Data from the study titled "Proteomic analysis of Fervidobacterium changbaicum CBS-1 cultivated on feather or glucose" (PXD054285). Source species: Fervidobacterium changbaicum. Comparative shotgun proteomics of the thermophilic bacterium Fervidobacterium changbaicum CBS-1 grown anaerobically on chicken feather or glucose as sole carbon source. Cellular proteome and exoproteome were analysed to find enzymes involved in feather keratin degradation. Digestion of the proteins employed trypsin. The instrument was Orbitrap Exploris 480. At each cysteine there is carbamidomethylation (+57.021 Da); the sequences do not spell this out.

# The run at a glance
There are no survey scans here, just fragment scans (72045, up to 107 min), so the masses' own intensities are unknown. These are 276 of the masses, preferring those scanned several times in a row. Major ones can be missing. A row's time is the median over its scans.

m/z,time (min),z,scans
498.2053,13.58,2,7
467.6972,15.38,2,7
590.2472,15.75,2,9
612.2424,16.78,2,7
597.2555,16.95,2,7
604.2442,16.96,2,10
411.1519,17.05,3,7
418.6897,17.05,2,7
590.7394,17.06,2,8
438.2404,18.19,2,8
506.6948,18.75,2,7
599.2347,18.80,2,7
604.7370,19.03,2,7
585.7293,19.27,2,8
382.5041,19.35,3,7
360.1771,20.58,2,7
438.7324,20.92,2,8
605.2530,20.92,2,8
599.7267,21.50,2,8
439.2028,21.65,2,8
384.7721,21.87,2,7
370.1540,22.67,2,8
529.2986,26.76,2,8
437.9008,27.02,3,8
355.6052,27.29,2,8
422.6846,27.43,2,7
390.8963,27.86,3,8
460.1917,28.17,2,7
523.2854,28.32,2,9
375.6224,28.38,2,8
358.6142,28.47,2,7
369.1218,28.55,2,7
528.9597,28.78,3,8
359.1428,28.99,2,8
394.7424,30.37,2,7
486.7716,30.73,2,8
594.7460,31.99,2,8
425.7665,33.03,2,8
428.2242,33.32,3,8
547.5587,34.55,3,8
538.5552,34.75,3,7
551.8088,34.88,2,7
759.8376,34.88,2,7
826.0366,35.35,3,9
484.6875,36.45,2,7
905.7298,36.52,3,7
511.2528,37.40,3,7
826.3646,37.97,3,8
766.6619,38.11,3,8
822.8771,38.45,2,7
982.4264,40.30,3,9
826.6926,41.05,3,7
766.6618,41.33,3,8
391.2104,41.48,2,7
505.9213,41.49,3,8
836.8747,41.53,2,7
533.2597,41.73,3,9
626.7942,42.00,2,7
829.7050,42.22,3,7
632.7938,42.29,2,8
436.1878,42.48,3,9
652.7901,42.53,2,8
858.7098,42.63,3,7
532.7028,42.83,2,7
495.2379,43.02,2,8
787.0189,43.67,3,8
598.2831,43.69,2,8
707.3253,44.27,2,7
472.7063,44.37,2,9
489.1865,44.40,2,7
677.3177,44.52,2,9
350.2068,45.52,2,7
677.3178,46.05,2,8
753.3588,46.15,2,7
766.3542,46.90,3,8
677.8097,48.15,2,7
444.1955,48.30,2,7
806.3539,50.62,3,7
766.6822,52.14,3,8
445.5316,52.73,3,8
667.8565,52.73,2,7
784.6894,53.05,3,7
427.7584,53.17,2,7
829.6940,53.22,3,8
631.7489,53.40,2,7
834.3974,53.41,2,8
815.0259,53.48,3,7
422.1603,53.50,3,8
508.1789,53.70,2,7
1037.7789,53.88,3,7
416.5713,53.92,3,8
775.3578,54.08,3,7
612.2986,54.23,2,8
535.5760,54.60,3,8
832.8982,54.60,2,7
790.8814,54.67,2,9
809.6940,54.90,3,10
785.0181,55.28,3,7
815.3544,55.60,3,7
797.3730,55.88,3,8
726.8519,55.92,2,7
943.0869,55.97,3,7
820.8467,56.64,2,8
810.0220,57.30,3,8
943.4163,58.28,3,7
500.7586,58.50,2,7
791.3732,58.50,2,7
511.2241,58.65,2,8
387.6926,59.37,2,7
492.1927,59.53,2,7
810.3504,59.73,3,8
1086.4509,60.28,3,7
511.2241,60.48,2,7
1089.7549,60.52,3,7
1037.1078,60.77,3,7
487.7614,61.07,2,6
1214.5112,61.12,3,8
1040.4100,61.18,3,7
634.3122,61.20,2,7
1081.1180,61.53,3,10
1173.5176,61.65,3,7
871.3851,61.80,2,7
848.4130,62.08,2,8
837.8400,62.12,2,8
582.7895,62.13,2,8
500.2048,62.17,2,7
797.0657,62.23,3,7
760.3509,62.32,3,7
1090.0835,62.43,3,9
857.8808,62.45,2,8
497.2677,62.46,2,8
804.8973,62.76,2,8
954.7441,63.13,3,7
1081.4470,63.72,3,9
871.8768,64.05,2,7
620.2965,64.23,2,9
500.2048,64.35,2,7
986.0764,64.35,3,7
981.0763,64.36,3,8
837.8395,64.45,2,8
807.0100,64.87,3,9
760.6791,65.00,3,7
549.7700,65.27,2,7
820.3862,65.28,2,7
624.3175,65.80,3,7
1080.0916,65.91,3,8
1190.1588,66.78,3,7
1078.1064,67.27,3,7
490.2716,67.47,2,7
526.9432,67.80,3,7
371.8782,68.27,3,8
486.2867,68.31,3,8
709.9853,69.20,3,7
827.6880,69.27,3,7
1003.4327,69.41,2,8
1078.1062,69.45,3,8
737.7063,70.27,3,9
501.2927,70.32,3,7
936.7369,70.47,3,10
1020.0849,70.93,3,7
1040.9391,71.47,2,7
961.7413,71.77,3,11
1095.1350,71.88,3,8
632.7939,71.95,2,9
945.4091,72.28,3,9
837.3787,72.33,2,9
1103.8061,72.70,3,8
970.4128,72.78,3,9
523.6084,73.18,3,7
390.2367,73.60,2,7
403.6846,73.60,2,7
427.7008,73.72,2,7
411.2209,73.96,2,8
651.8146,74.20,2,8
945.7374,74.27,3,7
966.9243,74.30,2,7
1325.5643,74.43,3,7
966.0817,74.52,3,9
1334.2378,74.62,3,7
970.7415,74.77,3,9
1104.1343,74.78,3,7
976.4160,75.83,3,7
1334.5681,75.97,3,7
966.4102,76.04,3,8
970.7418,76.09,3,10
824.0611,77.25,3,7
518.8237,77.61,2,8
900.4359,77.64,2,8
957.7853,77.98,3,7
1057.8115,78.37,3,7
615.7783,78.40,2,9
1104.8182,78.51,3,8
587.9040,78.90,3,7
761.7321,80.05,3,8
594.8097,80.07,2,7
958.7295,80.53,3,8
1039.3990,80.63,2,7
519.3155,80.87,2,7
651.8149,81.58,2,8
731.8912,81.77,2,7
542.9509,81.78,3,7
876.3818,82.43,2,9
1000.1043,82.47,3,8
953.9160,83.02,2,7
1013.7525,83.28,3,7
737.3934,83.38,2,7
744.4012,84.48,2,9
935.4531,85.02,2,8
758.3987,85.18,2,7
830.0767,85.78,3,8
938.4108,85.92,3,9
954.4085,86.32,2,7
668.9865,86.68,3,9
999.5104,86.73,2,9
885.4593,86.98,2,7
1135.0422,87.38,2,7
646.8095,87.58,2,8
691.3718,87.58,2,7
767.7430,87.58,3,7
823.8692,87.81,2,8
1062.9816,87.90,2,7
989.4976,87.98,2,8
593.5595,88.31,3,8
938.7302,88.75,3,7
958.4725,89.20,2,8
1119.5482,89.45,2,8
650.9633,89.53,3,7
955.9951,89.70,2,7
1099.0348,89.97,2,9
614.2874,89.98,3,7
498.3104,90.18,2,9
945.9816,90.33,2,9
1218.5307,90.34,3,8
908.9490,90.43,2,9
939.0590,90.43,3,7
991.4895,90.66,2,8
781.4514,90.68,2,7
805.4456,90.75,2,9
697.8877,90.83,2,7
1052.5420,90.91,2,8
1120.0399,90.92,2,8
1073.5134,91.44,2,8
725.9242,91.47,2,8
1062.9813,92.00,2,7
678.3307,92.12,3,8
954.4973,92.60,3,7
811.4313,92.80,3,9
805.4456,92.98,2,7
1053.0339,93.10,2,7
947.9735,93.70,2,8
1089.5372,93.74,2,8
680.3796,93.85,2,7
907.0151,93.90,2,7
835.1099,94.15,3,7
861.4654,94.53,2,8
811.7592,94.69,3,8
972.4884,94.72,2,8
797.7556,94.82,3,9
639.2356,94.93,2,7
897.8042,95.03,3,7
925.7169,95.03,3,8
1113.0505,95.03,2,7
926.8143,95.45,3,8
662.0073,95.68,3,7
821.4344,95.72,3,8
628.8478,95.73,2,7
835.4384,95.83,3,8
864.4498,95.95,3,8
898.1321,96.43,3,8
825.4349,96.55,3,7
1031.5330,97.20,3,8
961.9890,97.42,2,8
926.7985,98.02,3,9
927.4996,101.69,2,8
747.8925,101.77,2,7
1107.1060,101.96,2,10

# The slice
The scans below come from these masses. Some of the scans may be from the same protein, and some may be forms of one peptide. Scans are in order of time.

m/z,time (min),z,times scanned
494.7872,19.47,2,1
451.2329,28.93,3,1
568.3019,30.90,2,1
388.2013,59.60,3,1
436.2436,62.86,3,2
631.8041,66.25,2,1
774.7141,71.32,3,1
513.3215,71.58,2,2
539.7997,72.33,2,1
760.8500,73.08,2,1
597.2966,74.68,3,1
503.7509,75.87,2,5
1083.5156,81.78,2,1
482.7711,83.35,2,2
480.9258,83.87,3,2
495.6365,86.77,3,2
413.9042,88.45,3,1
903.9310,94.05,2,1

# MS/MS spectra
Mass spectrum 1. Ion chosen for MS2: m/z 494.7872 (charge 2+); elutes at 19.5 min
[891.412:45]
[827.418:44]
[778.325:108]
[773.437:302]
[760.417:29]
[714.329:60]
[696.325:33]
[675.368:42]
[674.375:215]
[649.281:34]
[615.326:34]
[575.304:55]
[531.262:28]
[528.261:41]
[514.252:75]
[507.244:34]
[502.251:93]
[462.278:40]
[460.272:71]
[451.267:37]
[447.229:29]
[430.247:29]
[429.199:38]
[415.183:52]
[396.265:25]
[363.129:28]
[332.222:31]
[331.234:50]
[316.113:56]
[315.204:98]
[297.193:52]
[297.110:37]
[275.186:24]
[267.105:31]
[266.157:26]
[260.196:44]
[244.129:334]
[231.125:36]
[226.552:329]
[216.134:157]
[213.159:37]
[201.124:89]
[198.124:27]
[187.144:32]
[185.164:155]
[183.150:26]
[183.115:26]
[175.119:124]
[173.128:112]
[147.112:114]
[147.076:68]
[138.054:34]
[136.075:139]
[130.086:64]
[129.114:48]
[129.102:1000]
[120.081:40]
Identified fragments:
m/z 147.112: y1+
m/z 260.196: y2+
m/z 331.234: y3+
m/z 460.272: y4+
m/z 575.304: y5+
m/z 674.375: y6+
m/z 773.437: y7+
m/z 451.267: y8++
m/z 216.134: b2+
m/z 315.204: b3+
m/z 129.102: y1-H2O+
m/z 130.086: y1-NH3+
m/z 198.124: b2-H2O+
m/z 297.193: b3-H2O+
m/z 396.265: b4-H2O+
m/z 316.113: int DEA
m/z 415.183: int VDEA
m/z 429.199: int DEAL
Best match: SKVVDEALK (prob. 99%)

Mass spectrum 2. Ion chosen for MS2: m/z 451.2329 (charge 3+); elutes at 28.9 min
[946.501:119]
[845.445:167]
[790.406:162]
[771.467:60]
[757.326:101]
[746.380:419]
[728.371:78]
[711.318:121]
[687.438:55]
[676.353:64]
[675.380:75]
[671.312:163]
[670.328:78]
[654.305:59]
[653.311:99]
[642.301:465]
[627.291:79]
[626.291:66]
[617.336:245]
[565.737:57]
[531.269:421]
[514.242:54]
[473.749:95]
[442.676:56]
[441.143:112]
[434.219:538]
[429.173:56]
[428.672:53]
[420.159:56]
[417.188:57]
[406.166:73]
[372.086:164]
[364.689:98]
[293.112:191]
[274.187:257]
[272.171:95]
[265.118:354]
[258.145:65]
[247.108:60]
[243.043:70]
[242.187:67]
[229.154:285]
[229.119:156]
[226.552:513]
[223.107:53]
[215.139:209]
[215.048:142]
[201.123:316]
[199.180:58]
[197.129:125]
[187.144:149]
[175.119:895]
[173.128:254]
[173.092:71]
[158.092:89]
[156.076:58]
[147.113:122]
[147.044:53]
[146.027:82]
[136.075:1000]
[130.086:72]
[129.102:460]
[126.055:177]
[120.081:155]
Identified fragments:
m/z 175.119: y1+
m/z 617.336: y6+
m/z 746.380: y7+
m/z 845.445: y8+
m/z 946.501: y9+
m/z 473.749: y9++
m/z 293.112: b2+
m/z 158.092: y1-NH3+
m/z 728.371: y7-H2O+
m/z 364.689: y7-H2O++
m/z 265.118: a2+
m/z 136.075: imm. Y
Best match: YEITVEGGEAKR (prob. 99%)

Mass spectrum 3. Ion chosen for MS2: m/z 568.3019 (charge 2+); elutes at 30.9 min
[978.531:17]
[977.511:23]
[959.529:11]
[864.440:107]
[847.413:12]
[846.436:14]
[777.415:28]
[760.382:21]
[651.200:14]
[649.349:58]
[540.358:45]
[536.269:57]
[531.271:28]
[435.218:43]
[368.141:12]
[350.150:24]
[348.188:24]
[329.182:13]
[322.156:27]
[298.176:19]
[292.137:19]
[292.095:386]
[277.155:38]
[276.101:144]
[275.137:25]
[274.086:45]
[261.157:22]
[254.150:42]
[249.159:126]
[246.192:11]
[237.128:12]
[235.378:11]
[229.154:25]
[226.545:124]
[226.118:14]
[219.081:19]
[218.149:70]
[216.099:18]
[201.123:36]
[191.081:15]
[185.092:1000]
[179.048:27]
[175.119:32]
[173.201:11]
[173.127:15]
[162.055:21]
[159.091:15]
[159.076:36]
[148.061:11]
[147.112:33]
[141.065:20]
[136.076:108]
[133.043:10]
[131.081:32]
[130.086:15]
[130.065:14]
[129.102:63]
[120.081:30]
Identified fragments:
m/z 147.112: y1+
m/z 261.157: y2+
m/z 348.188: y3+
m/z 435.218: y4+
m/z 536.269: y5+
m/z 649.349: y6+
m/z 777.415: y7+
m/z 864.440: y8+
m/z 977.511: y9+
m/z 159.076: b2+
m/z 129.102: y1-H2O+
m/z 130.086: y1-NH3+
m/z 760.382: y7-NH3+
m/z 846.436: y8-H2O+
m/z 847.413: y8-NH3+
m/z 531.271: y10-NH3++
m/z 141.065: b2-H2O+
m/z 254.150: b3-H2O+
m/z 131.081: a2+
Best match: GTLSQLTSSNK (prob. 99%)

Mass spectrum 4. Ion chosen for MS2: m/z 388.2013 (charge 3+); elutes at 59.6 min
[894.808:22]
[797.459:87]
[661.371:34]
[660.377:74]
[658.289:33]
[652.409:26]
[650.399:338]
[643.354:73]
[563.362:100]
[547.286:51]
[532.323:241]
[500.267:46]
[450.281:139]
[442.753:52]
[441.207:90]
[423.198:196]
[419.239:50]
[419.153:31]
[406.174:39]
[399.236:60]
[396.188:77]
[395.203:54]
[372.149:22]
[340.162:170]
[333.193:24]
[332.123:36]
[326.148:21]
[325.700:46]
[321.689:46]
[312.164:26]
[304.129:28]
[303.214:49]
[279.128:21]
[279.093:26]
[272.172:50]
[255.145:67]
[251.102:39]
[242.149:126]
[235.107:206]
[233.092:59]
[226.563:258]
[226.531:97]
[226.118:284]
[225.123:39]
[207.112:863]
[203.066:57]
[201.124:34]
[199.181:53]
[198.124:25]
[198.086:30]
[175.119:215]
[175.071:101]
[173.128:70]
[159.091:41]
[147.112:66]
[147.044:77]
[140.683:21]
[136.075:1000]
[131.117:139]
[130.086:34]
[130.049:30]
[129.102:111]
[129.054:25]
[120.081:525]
Identified fragments:
m/z 175.119: y1+
m/z 303.214: y2+
m/z 450.281: y3+
m/z 563.362: y4+
m/z 650.399: y5+
m/z 325.700: y5++
m/z 797.459: y6+
m/z 399.236: y6++
m/z 442.753: y7++
m/z 500.267: y8++
m/z 279.093: b2+
m/z 251.102: a2+
m/z 120.081: imm. F
m/z 136.075: imm. Y
Best match: YDSFSLFKR (prob. 99%)

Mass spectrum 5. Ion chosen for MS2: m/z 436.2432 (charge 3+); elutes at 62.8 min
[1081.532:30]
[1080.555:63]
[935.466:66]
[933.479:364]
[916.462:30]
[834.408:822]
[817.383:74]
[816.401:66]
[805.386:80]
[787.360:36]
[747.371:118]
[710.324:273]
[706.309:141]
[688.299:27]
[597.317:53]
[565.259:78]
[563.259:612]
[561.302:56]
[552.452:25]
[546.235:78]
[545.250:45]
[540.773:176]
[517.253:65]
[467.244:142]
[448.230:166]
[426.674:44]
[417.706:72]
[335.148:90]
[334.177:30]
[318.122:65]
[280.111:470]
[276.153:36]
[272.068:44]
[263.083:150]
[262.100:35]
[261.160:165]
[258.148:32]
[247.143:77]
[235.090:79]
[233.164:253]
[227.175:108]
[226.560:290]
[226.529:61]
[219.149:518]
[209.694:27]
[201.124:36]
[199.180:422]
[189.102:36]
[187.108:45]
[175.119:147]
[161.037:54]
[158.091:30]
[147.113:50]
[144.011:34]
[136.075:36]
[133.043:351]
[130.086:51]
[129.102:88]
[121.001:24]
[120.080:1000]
Identified fragments:
m/z 147.113: y1+
m/z 276.153: y2+
m/z 561.302: y4+
m/z 747.371: y5+
m/z 834.408: y6+
m/z 417.706: y6++
m/z 933.479: y7+
m/z 467.244: y7++
m/z 1080.555: y8+
m/z 540.773: y8++
m/z 597.317: y9++
m/z 227.175: b2+
m/z 129.102: y1-H2O+
m/z 130.086: y1-NH3+
m/z 258.148: y2-H2O+
m/z 816.401: y6-H2O+
m/z 817.383: y6-NH3+
m/z 916.462: y7-NH3+
m/z 199.180: a2+
m/z 187.108: int VS
m/z 219.149: int FV-CO
m/z 233.164: int LF-CO
m/z 247.143: int FV
m/z 261.160: int LF
m/z 334.177: int FVS
m/z 120.080: imm. F
Best match: ILFVSWREEK (prob. 99%)

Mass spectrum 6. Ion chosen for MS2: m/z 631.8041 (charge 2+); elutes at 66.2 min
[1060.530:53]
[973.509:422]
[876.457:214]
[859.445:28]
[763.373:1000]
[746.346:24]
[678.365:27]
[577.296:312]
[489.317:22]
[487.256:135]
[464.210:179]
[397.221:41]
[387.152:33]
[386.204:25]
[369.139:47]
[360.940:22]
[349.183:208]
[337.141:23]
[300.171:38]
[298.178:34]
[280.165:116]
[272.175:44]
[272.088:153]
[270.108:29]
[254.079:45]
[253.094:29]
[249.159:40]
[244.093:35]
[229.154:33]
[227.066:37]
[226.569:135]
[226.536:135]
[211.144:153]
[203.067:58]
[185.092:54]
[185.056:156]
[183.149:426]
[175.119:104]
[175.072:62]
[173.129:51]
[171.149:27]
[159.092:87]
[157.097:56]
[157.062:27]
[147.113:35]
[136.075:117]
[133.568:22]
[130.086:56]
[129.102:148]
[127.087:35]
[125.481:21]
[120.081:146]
Identified fragments:
m/z 175.119: y1+
m/z 349.183: y3+
m/z 464.210: y4+
m/z 577.296: y5+
m/z 763.373: y6+
m/z 876.457: y7+
m/z 973.509: y8+
m/z 487.256: y8++
m/z 203.067: b2+
m/z 387.152: b4+
m/z 746.346: y6-NH3+
m/z 185.056: b2-H2O+
m/z 272.088: b3-H2O+
m/z 369.139: b4-H2O+
m/z 175.072: a2+
m/z 157.097: int SP-CO
m/z 183.149: int PI-CO
m/z 185.092: int SP
m/z 211.144: int PI
m/z 272.175: int IW-CO
m/z 280.165: int SPI-H2O
m/z 298.178: int SPI
m/z 300.171: int IW
m/z 397.221: int PIW
m/z 159.092: imm. W
Best match: DSSPIWLDSSR (prob. 99%)

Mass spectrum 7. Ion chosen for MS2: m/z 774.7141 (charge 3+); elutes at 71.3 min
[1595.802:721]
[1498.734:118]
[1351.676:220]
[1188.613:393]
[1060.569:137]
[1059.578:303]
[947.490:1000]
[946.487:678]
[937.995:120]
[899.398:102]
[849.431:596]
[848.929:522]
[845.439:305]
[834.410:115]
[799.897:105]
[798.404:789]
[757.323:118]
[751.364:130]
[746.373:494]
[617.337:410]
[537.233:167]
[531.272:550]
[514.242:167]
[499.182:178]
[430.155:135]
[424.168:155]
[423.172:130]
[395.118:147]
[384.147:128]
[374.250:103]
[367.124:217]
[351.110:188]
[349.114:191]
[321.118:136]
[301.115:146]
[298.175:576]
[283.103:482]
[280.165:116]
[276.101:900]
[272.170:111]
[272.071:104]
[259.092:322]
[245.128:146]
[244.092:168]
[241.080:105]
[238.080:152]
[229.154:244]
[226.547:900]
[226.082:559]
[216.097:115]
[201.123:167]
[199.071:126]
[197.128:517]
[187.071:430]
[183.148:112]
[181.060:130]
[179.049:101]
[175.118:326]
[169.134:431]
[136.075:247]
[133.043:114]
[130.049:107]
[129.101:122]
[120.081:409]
Compared with scan 2, this peptide measures about 970.44 Da heavier. Recurring here: scan 2's y1+, y6+, y7+, y8+ and y9+.
Identified fragments:
m/z 175.118: y1+
m/z 374.250: y3+
m/z 617.337: y6+
m/z 746.373: y7+
m/z 845.439: y8+
m/z 946.487: y9+
m/z 1059.578: y10+
m/z 1188.613: y11+
m/z 1351.676: y12+
m/z 1498.734: y13+
m/z 1595.802: y14+
m/z 798.404: y14++
m/z 848.929: y15++
m/z 244.092: b2+
m/z 301.115: b3+
m/z 430.155: b4+
m/z 937.995: y17-H2O++
m/z 226.082: b2-H2O+
m/z 283.103: b3-H2O+
m/z 216.097: a2+
m/z 169.134: int PV-CO
m/z 187.071: int GE
m/z 197.128: int PV
m/z 201.123: int VT
m/z 245.128: int PF
m/z 280.165: int PVT-H2O
m/z 298.175: int PVT
m/z 537.233: int PFYE
m/z 751.364: int PFYEIT
m/z 120.081: imm. F
m/z 136.075: imm. Y
m/z 849.431: y15++ isotope
Best match: ENGEPVTPFYEITVEGGEAKR (prob. 99%)

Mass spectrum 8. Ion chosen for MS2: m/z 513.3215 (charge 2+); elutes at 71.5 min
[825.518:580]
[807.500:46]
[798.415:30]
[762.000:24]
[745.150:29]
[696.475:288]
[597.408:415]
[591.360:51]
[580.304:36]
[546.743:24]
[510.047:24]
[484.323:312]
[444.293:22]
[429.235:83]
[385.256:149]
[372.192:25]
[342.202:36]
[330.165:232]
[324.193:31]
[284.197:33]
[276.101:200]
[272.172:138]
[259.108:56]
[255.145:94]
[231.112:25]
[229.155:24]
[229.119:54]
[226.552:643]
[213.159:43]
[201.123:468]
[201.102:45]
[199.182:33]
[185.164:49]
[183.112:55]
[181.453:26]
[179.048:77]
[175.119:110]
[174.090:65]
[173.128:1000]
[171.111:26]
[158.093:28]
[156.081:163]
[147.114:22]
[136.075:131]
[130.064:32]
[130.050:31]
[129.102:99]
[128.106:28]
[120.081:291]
Identified fragments:
m/z 175.119: y1+
m/z 272.172: y2+
m/z 385.256: y3+
m/z 484.323: y4+
m/z 597.408: y5+
m/z 696.475: y6+
m/z 825.518: y7+
m/z 201.123: b2+
m/z 330.165: b3+
m/z 429.235: b4+
m/z 158.093: y1-NH3+
m/z 255.145: y2-NH3+
m/z 807.500: y7-H2O+
m/z 183.112: b2-H2O+
m/z 173.128: a2+
m/z 185.164: int VI-CO
m/z 213.159: int VI
m/z 229.119: int EV
m/z 324.193: int IEV-H2O
m/z 342.202: int IEV
Best match: SIEVIVLPR (prob. 99%)

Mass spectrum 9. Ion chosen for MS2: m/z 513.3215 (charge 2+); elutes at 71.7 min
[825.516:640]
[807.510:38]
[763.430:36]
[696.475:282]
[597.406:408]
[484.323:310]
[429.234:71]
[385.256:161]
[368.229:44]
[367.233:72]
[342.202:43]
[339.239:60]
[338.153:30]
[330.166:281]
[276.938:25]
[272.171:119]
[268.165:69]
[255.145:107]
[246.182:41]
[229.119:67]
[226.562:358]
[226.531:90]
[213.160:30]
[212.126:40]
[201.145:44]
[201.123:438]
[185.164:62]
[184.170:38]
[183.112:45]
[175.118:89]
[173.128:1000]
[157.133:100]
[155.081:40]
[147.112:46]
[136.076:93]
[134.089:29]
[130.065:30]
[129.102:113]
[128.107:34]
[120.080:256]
Same precursor as scan 8 and at about the same time. Shared peaks include that scan's b4+, y1+, y2+, y3+, y4+, y5+, y6+ and y7+.
Identified fragments:
m/z 175.118: y1+
m/z 272.171: y2+
m/z 385.256: y3+
m/z 484.323: y4+
m/z 597.406: y5+
m/z 696.475: y6+
m/z 825.516: y7+
m/z 201.123: b2+
m/z 330.166: b3+
m/z 429.234: b4+
m/z 255.145: y2-NH3+
m/z 368.229: y3-NH3+
m/z 807.510: y7-H2O+
m/z 183.112: b2-H2O+
m/z 173.128: a2+
m/z 185.164: int VI-CO
m/z 213.160: int VI
m/z 229.119: int EV
m/z 342.202: int IEV
Best match: SIEVIVLPR (prob. 99%)

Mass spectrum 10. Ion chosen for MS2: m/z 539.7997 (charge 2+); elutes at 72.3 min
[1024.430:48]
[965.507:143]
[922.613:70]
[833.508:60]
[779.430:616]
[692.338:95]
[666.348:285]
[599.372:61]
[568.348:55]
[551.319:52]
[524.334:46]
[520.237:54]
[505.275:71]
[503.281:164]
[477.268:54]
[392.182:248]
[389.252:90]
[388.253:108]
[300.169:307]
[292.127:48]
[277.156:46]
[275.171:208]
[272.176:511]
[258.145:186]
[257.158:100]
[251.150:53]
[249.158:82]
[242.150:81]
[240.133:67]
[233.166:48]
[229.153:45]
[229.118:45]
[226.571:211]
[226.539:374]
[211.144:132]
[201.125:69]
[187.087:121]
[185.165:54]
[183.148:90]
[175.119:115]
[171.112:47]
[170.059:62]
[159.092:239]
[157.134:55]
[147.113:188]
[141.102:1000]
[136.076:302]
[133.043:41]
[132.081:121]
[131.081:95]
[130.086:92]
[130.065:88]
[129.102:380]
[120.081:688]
Identified fragments:
m/z 147.113: y1+
m/z 275.171: y2+
m/z 388.253: y3+
m/z 503.281: y4+
m/z 666.348: y5+
m/z 779.430: y6+
m/z 965.507: y7+
m/z 300.169: b2+
m/z 129.102: y1-H2O+
m/z 130.086: y1-NH3+
m/z 258.145: y2-NH3+
m/z 272.176: a2+
m/z 392.182: int IYD
m/z 520.237: int YDIQ
m/z 136.076: imm. Y
m/z 159.092: imm. W
Best match: IWIYDIQK (prob. 99%)

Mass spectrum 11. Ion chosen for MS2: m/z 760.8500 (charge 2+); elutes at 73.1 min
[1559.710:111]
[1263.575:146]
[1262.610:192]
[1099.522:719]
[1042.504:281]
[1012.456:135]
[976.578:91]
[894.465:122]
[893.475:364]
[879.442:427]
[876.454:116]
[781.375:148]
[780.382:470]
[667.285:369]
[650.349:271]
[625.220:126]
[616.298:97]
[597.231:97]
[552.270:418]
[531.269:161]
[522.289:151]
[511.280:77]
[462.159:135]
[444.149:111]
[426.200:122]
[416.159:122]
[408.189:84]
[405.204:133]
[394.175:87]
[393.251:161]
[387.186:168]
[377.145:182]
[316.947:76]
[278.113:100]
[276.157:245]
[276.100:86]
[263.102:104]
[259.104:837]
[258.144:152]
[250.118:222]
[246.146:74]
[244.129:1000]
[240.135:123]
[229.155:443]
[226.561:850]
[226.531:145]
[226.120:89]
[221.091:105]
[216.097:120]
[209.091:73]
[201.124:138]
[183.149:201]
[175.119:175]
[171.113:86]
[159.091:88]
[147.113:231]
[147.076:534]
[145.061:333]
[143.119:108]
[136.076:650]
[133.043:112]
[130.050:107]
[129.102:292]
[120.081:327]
Identified fragments:
m/z 147.113: y1+
m/z 276.157: y2+
m/z 405.204: y3+
m/z 552.270: y4+
m/z 667.285: y5+
m/z 780.382: y6+
m/z 879.442: y7+
m/z 1042.504: y8+
m/z 1099.522: y9+
m/z 1262.610: y10+
m/z 145.061: b2+
m/z 259.104: b3+
m/z 129.102: y1-H2O+
m/z 258.144: y2-H2O+
m/z 387.186: y3-H2O+
m/z 462.159: b5-NH3+
m/z 625.220: b6-NH3+
m/z 221.091: int YG
m/z 250.118: int NY-CO
m/z 263.102: int DF
m/z 278.113: int NY
m/z 120.081: imm. F
m/z 136.076: imm. Y
Best match: SGNYGYVLDFEEK (prob. 99%)

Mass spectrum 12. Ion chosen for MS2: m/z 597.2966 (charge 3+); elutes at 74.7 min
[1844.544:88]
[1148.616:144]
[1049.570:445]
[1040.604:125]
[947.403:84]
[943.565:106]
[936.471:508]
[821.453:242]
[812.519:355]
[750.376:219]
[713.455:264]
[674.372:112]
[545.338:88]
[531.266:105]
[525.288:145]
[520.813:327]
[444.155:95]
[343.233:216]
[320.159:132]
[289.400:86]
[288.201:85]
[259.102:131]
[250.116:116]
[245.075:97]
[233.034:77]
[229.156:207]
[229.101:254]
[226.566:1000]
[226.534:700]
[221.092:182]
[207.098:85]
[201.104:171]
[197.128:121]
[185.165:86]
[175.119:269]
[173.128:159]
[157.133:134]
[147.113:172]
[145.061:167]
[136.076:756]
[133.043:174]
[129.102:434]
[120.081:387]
Against scan 11, this peptide measures about 269.18 Da heavier. Recurring here: that scan's b2+ and b3+. Moved by the same mass: that scan's y2+ to 545.338 (y4+ here), y3+ to 674.372 (y5+ here), y4+ to 821.453 (y6+ here), y5+ to 936.471 (y7+ here), y6+ to 1049.570 (y8+ here).
Identified fragments:
m/z 175.119: y1+
m/z 288.201: y2+
m/z 545.338: y4+
m/z 674.372: y5+
m/z 821.453: y6+
m/z 936.471: y7+
m/z 1049.570: y8+
m/z 525.288: y8++
m/z 1148.616: y9+
m/z 145.061: b2+
m/z 259.102: b3+
m/z 320.159: int GYV
m/z 120.081: imm. F
m/z 136.076: imm. Y
Best match: SGNYGYVLDFEEKIR (prob. 99%)

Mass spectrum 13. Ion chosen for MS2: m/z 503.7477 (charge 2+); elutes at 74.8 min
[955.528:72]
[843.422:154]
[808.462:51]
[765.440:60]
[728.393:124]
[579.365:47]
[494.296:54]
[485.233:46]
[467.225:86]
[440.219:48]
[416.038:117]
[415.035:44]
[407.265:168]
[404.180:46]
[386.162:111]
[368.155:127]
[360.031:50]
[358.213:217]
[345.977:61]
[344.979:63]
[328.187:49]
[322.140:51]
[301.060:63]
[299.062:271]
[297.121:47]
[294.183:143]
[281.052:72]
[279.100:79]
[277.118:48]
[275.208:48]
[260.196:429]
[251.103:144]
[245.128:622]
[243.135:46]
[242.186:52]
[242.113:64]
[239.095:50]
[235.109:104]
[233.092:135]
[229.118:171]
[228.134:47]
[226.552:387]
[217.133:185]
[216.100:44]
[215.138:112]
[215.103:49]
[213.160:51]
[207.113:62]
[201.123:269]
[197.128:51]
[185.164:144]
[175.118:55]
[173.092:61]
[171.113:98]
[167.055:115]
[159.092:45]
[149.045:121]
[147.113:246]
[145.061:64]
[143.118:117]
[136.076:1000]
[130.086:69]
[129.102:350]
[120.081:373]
Against scan 4, the neutral mass is about 156.10 Da lighter. Recurring here: scan 4's b2+. Moved by the same mass: scan 4's y2+ to 147.113 (y1+ here), y3+ to 294.183 (y2+ here), y4+ to 407.265 (y3+ here), y5+ to 494.296 (y4+ here).
Identified fragments:
m/z 147.113: y1+
m/z 294.183: y2+
m/z 407.265: y3+
m/z 494.296: y4+
m/z 728.393: y6+
m/z 843.422: y7+
m/z 279.100: b2+
m/z 129.102: y1-H2O+
m/z 130.086: y1-NH3+
m/z 251.103: a2+
m/z 322.140: int SFS
m/z 120.081: imm. F
m/z 136.076: imm. Y
Best match: YDSFSLFK (prob. 99%)

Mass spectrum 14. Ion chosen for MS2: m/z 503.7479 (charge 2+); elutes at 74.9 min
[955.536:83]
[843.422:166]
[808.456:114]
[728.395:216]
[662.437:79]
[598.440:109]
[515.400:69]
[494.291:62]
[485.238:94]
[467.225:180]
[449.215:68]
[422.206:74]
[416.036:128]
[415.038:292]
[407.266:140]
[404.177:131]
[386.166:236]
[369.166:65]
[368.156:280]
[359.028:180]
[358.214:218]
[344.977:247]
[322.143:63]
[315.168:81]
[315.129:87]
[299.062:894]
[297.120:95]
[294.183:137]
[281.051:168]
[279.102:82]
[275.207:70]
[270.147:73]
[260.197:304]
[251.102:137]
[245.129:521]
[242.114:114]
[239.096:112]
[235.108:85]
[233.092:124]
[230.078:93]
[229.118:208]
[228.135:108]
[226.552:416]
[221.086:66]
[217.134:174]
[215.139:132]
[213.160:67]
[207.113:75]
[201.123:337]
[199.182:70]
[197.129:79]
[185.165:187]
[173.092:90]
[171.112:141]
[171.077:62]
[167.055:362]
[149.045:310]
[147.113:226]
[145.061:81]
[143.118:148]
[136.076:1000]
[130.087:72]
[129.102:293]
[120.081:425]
Same precursor as scan 13 and at about the same time. Shared peaks include scan 13's b2+, y1+, y2+, y3+, y4+, y6+ and y7+.
Identified fragments:
m/z 147.113: y1+
m/z 294.183: y2+
m/z 407.266: y3+
m/z 494.291: y4+
m/z 728.395: y6+
m/z 843.422: y7+
m/z 279.102: b2+
m/z 129.102: y1-H2O+
m/z 130.087: y1-NH3+
m/z 251.102: a2+
m/z 120.081: imm. F
m/z 136.076: imm. Y
Best match: YDSFSLFK (prob. 99%)

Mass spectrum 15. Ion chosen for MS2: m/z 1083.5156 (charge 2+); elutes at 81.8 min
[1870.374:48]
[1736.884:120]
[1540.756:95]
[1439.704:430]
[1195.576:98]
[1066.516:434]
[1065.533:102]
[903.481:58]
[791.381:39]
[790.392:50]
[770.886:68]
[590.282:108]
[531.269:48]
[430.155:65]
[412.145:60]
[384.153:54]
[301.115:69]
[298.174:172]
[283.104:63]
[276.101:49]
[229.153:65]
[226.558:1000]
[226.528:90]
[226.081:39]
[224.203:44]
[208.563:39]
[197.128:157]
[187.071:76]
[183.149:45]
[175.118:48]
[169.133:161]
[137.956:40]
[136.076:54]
Relative to scan 7, the neutral mass is about 156.10 Da lighter. Shared peaks include that scan's b3+ and b4+. Moved by the same mass: that scan's y7+ to 590.282 (y6+ here), y9+ to 790.392 (y8+ here), y10+ to 903.481 (y9+ here), y12+ to 1195.576 (y11+ here), y14+ to 1439.704 (y13+ here).
Identified fragments:
m/z 590.282: y6+
m/z 790.392: y8+
m/z 903.481: y9+
m/z 1195.576: y11+
m/z 1439.704: y13+
m/z 1540.756: y14+
m/z 770.886: y14++
m/z 1736.884: y16+
m/z 301.115: b3+
m/z 430.155: b4+
m/z 226.081: b2-H2O+
m/z 283.104: b3-H2O+
m/z 412.145: b4-H2O+
m/z 298.174: int PVT
m/z 136.076: imm. Y
Best match: ENGEPVTPFYEITVEGGEAK (prob. 90%)

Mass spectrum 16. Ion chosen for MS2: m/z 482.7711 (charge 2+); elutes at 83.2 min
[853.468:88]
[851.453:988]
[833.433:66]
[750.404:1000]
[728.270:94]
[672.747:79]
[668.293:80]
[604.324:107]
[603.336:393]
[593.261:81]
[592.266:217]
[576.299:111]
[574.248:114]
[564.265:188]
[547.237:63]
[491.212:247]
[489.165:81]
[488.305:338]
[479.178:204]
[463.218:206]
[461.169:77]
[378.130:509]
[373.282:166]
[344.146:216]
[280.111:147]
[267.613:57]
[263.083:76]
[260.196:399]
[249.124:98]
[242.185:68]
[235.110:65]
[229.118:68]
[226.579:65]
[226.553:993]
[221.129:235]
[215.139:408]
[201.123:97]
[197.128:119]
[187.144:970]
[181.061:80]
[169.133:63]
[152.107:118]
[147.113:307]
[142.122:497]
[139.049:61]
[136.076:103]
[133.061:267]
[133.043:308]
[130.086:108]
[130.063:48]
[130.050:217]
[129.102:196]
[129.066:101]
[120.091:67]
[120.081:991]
Identified fragments:
m/z 147.113: y1+
m/z 260.196: y2+
m/z 373.282: y3+
m/z 488.305: y4+
m/z 603.336: y5+
m/z 750.404: y6+
m/z 851.453: y7+
m/z 215.139: b2+
m/z 592.266: b5+
m/z 129.102: y1-H2O+
m/z 130.086: y1-NH3+
m/z 242.185: y2-H2O+
m/z 197.128: b2-H2O+
m/z 574.248: b5-H2O+
m/z 187.144: a2+
m/z 564.265: a5+
m/z 201.123: int DL-CO
m/z 221.129: int TF-CO
m/z 229.118: int DL
m/z 249.124: int TF
m/z 344.146: int DDL
m/z 378.130: int FDD
m/z 479.178: int TFDD
m/z 491.212: int FDDL
m/z 120.081: imm. F
Best match: ITFDDLLK (prob. 99%)

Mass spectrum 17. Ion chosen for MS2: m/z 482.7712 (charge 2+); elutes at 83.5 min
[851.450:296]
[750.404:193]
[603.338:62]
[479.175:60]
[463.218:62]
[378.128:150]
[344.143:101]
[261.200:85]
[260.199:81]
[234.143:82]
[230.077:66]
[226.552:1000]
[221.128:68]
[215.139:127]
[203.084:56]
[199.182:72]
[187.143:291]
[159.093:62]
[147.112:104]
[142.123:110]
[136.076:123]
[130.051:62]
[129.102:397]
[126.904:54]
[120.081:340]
The same precursor as scan 16 and at about the same time. Shared peaks include scan 16's b2+, y1+, y2+, y5+, y6+ and y7+.
Identified fragments:
m/z 147.112: y1+
m/z 260.199: y2+
m/z 603.338: y5+
m/z 750.404: y6+
m/z 851.450: y7+
m/z 215.139: b2+
m/z 129.102: y1-H2O+
m/z 187.143: a2+
m/z 344.143: int DDL
m/z 378.128: int FDD
m/z 479.175: int TFDD
m/z 120.081: imm. F
Best match: ITFDDLLK (prob. 99%)

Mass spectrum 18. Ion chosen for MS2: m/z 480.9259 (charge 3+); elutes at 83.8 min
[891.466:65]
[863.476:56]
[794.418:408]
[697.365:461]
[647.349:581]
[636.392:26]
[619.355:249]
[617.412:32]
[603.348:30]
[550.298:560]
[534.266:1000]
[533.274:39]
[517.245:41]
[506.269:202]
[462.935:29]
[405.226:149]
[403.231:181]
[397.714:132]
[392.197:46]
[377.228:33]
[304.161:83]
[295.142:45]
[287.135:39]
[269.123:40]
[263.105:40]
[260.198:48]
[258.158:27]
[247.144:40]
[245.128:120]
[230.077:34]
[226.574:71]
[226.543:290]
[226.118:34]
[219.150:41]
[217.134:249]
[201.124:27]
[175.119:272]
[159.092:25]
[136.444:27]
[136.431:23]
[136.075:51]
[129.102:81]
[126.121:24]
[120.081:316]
Identified fragments:
m/z 175.119: y1+
m/z 304.161: y2+
m/z 403.231: y3+
m/z 550.298: y4+
m/z 697.365: y5+
m/z 794.418: y6+
m/z 397.714: y6++
m/z 258.158: b2+
m/z 405.226: b3+
m/z 534.266: b4+
m/z 647.349: b5+
m/z 891.466: b7+
m/z 287.135: y2-NH3+
m/z 533.274: y4-NH3+
m/z 377.228: a3+
m/z 506.269: a4+
m/z 619.355: a5+
m/z 863.476: a7+
m/z 217.134: int PF-CO
m/z 219.150: int FV-CO
m/z 245.128: int PF
m/z 247.144: int FV
m/z 295.142: int FF
m/z 392.197: int PFF
m/z 120.081: imm. F
Best match: RTFELPFFVER (prob. 99%)

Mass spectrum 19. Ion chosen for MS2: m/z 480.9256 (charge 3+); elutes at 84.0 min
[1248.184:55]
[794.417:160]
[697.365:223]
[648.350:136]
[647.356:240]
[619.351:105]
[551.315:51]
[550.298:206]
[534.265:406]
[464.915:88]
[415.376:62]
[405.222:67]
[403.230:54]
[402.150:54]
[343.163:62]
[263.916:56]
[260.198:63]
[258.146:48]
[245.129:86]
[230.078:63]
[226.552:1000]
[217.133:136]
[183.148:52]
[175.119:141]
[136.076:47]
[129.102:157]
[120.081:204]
Same precursor as scan 18 and at about the same time. Recurring here: that scan's b3+, b4+, b5+, y1+, y3+, y4+, y5+ and y6+.
Identified fragments:
m/z 175.119: y1+
m/z 403.230: y3+
m/z 550.298: y4+
m/z 697.365: y5+
m/z 794.417: y6+
m/z 405.222: b3+
m/z 534.265: b4+
m/z 647.356: b5+
m/z 619.351: a5+
m/z 217.133: int PF-CO
m/z 245.129: int PF
m/z 120.081: imm. F
Best match: RTFELPFFVER (prob. 99%)

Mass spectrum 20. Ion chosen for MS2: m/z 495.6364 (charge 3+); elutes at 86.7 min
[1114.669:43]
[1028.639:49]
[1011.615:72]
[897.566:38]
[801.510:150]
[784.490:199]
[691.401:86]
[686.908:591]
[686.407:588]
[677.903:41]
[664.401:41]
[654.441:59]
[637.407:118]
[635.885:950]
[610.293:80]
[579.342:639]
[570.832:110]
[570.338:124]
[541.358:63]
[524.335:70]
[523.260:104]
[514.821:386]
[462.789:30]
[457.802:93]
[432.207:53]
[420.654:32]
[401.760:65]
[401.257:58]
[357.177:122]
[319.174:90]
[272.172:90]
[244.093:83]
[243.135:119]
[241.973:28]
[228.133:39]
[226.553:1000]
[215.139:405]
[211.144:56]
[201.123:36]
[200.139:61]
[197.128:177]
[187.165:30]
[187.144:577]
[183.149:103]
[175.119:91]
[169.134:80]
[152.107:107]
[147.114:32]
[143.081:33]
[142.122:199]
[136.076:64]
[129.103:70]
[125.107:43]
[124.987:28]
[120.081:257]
Identified fragments:
m/z 175.119: y1+
m/z 272.172: y2+
m/z 541.358: y4+
m/z 654.441: y5+
m/z 801.510: y6+
m/z 401.257: y6++
m/z 457.802: y7++
m/z 1028.639: y8+
m/z 514.821: y8++
m/z 579.342: y9++
m/z 635.885: y10++
m/z 686.407: y11++
m/z 215.139: b2+
m/z 524.335: y4-NH3+
m/z 637.407: y5-NH3+
m/z 784.490: y6-NH3+
m/z 897.566: y7-NH3+
m/z 1011.615: y8-NH3+
m/z 570.338: y9-H2O++
m/z 570.832: y9-NH3++
m/z 677.903: y11-NH3++
m/z 197.128: b2-H2O+
m/z 187.144: a2+
m/z 200.139: int NI-CO
m/z 228.133: int NI
m/z 243.135: int LE
m/z 244.093: int EN
m/z 357.177: int LEN
m/z 120.081: imm. F
m/z 686.908: y11++ isotope
Best match: LTLENIFIIRPR (prob. 99%)

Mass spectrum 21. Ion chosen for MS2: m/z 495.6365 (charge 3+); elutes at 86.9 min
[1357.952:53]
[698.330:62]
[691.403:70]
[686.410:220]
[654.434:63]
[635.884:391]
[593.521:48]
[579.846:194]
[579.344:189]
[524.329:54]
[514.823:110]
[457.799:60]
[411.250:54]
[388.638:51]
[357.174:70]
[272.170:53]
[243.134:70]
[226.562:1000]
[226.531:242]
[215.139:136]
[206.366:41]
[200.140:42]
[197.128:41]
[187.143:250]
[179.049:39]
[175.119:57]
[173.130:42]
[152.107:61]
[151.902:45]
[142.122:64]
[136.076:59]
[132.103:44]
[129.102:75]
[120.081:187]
Same precursor as scan 20 and at about the same time. Recurring here: scan 20's y1+, y2+, y5+, y7++, y8++, y9++, y10++ and y11++.
Identified fragments:
m/z 175.119: y1+
m/z 272.170: y2+
m/z 654.434: y5+
m/z 457.799: y7++
m/z 514.823: y8++
m/z 579.344: y9++
m/z 635.884: y10++
m/z 686.410: y11++
m/z 215.139: b2+
m/z 411.250: y3-NH3+
m/z 524.329: y4-NH3+
m/z 197.128: b2-H2O+
m/z 187.143: a2+
m/z 243.134: int LE
m/z 357.174: int LEN
m/z 120.081: imm. F
m/z 579.846: y9++ isotope
Best match: LTLENIFIIRPR (prob. 99%)

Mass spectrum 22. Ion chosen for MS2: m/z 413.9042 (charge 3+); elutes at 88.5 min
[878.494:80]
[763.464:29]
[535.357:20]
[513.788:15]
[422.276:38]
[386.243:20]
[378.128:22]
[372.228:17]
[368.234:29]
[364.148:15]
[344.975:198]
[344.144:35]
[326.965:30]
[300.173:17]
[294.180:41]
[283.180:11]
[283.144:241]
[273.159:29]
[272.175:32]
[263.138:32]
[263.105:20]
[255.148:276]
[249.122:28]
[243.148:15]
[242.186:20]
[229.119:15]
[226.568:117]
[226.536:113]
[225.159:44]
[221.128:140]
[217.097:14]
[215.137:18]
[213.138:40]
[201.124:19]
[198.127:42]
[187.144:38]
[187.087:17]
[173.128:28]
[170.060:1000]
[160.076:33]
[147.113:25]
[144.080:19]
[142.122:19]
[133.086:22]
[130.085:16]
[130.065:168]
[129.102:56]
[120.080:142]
Relative to scan 17, this peptide measures about 275.16 Da heavier. Recurring here: scan 17's b2+ and y1+. Moved by the same mass: that scan's y2+ to 535.357 (y4+ here), y5+ to 878.494 (y7+ here).
Identified fragments:
m/z 147.113: y1+
m/z 294.180: y2+
m/z 422.276: y3+
m/z 535.357: y4+
m/z 763.464: y6+
m/z 878.494: y7+
m/z 215.137: b2+
m/z 129.102: y1-H2O+
m/z 130.085: y1-NH3+
m/z 187.144: a2+
m/z 120.080: imm. F
Best match: ITFDDLLKFK (prob. 90%)

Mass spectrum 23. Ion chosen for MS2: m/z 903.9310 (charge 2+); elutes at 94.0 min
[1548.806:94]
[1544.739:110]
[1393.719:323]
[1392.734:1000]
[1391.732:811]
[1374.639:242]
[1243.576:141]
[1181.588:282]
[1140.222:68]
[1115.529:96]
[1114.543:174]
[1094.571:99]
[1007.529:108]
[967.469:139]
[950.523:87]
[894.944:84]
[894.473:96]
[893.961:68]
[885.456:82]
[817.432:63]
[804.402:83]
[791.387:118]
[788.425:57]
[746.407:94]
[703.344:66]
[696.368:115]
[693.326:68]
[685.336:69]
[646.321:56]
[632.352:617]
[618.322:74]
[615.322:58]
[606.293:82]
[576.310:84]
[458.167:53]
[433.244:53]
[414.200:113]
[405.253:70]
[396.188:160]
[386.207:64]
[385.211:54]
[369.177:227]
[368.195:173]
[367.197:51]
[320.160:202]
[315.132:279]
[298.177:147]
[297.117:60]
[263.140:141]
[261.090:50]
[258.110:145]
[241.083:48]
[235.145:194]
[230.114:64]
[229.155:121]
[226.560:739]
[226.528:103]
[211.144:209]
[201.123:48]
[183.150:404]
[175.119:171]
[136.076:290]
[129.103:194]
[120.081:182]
Identified fragments:
m/z 175.119: y1+
m/z 632.352: y5+
m/z 804.402: y7+
m/z 967.469: y8+
m/z 1114.543: y9+
m/z 1243.576: y10+
m/z 1374.639: y11+
m/z 1544.739: y13+
m/z 263.140: b2+
m/z 320.160: b3+
m/z 433.244: b4+
m/z 693.326: b6+
m/z 615.322: y5-NH3+
m/z 235.145: a2+
m/z 405.253: a4+
m/z 120.081: imm. F
m/z 136.076: imm. Y
Best match: YVGIMEFYGDPNFVR (prob. 99%)

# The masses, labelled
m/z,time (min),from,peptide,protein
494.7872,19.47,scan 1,SKVVDEALK,Uncharacterized protein (A0ABX5QQV5)
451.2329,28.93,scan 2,YEITVEGGEAKR,S9 family peptidase (A0ABX5QRZ7)
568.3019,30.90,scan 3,GTLSQLTSSNK,S9 family peptidase (A0ABX5QRZ7)
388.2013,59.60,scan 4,YDSFSLFKR,Uncharacterized protein (A0ABX5QQV5)
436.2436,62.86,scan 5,ILFVSWREEK,S9 family peptidase (A0ABX5QRZ7)
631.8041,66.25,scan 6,DSSPIWLDSSR,S9 family peptidase (A0ABX5QRZ7)
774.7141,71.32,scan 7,ENGEPVTPFYEITVEGGEAKR,S9 family peptidase (A0ABX5QRZ7)
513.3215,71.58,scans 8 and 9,SIEVIVLPR,Uncharacterized protein (A0ABX5QQV5)
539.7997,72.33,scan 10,IWIYDIQK,S9 family peptidase (A0ABX5QRZ7)
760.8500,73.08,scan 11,SGNYGYVLDFEEK,Uncharacterized protein (A0ABX5QQV5)
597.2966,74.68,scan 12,SGNYGYVLDFEEKIR,Uncharacterized protein (A0ABX5QQV5)
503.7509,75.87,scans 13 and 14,YDSFSLFK,Uncharacterized protein (A0ABX5QQV5)
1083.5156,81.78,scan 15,ENGEPVTPFYEITVEGGEAK,S9 family peptidase (A0ABX5QRZ7)
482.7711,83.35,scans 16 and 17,ITFDDLLK,S9 family peptidase (A0ABX5QRZ7)
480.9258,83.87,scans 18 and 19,RTFELPFFVER,S9 family peptidase (A0ABX5QRZ7)
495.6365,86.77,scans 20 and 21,LTLENIFIIRPR,Uncharacterized protein (A0ABX5QQV5)
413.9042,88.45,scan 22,ITFDDLLKFK,S9 family peptidase (A0ABX5QRZ7)
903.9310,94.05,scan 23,YVGIMEFYGDPNFVR,Uncharacterized protein (A0ABX5QQV5)

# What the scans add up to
- Scans 1, 4, 8, 9, 11, 12, 13, 14, 20, 21 and 23: 8 peptides of Uncharacterized protein (CBS1_02750, A0ABX5QQV5). These scans cover residues 88-102, 127-135, 144-161 and 314-340 of its 422 residues.
- Scans 2, 3, 5, 6, 7, 10, 15, 16, 17, 18, 19 and 22: 10 peptides of S9 family peptidase (CBS1_05300, A0ABX5QRZ7). These scans cover residues 4-13, 45-84 and 90-120 of its 665 residues.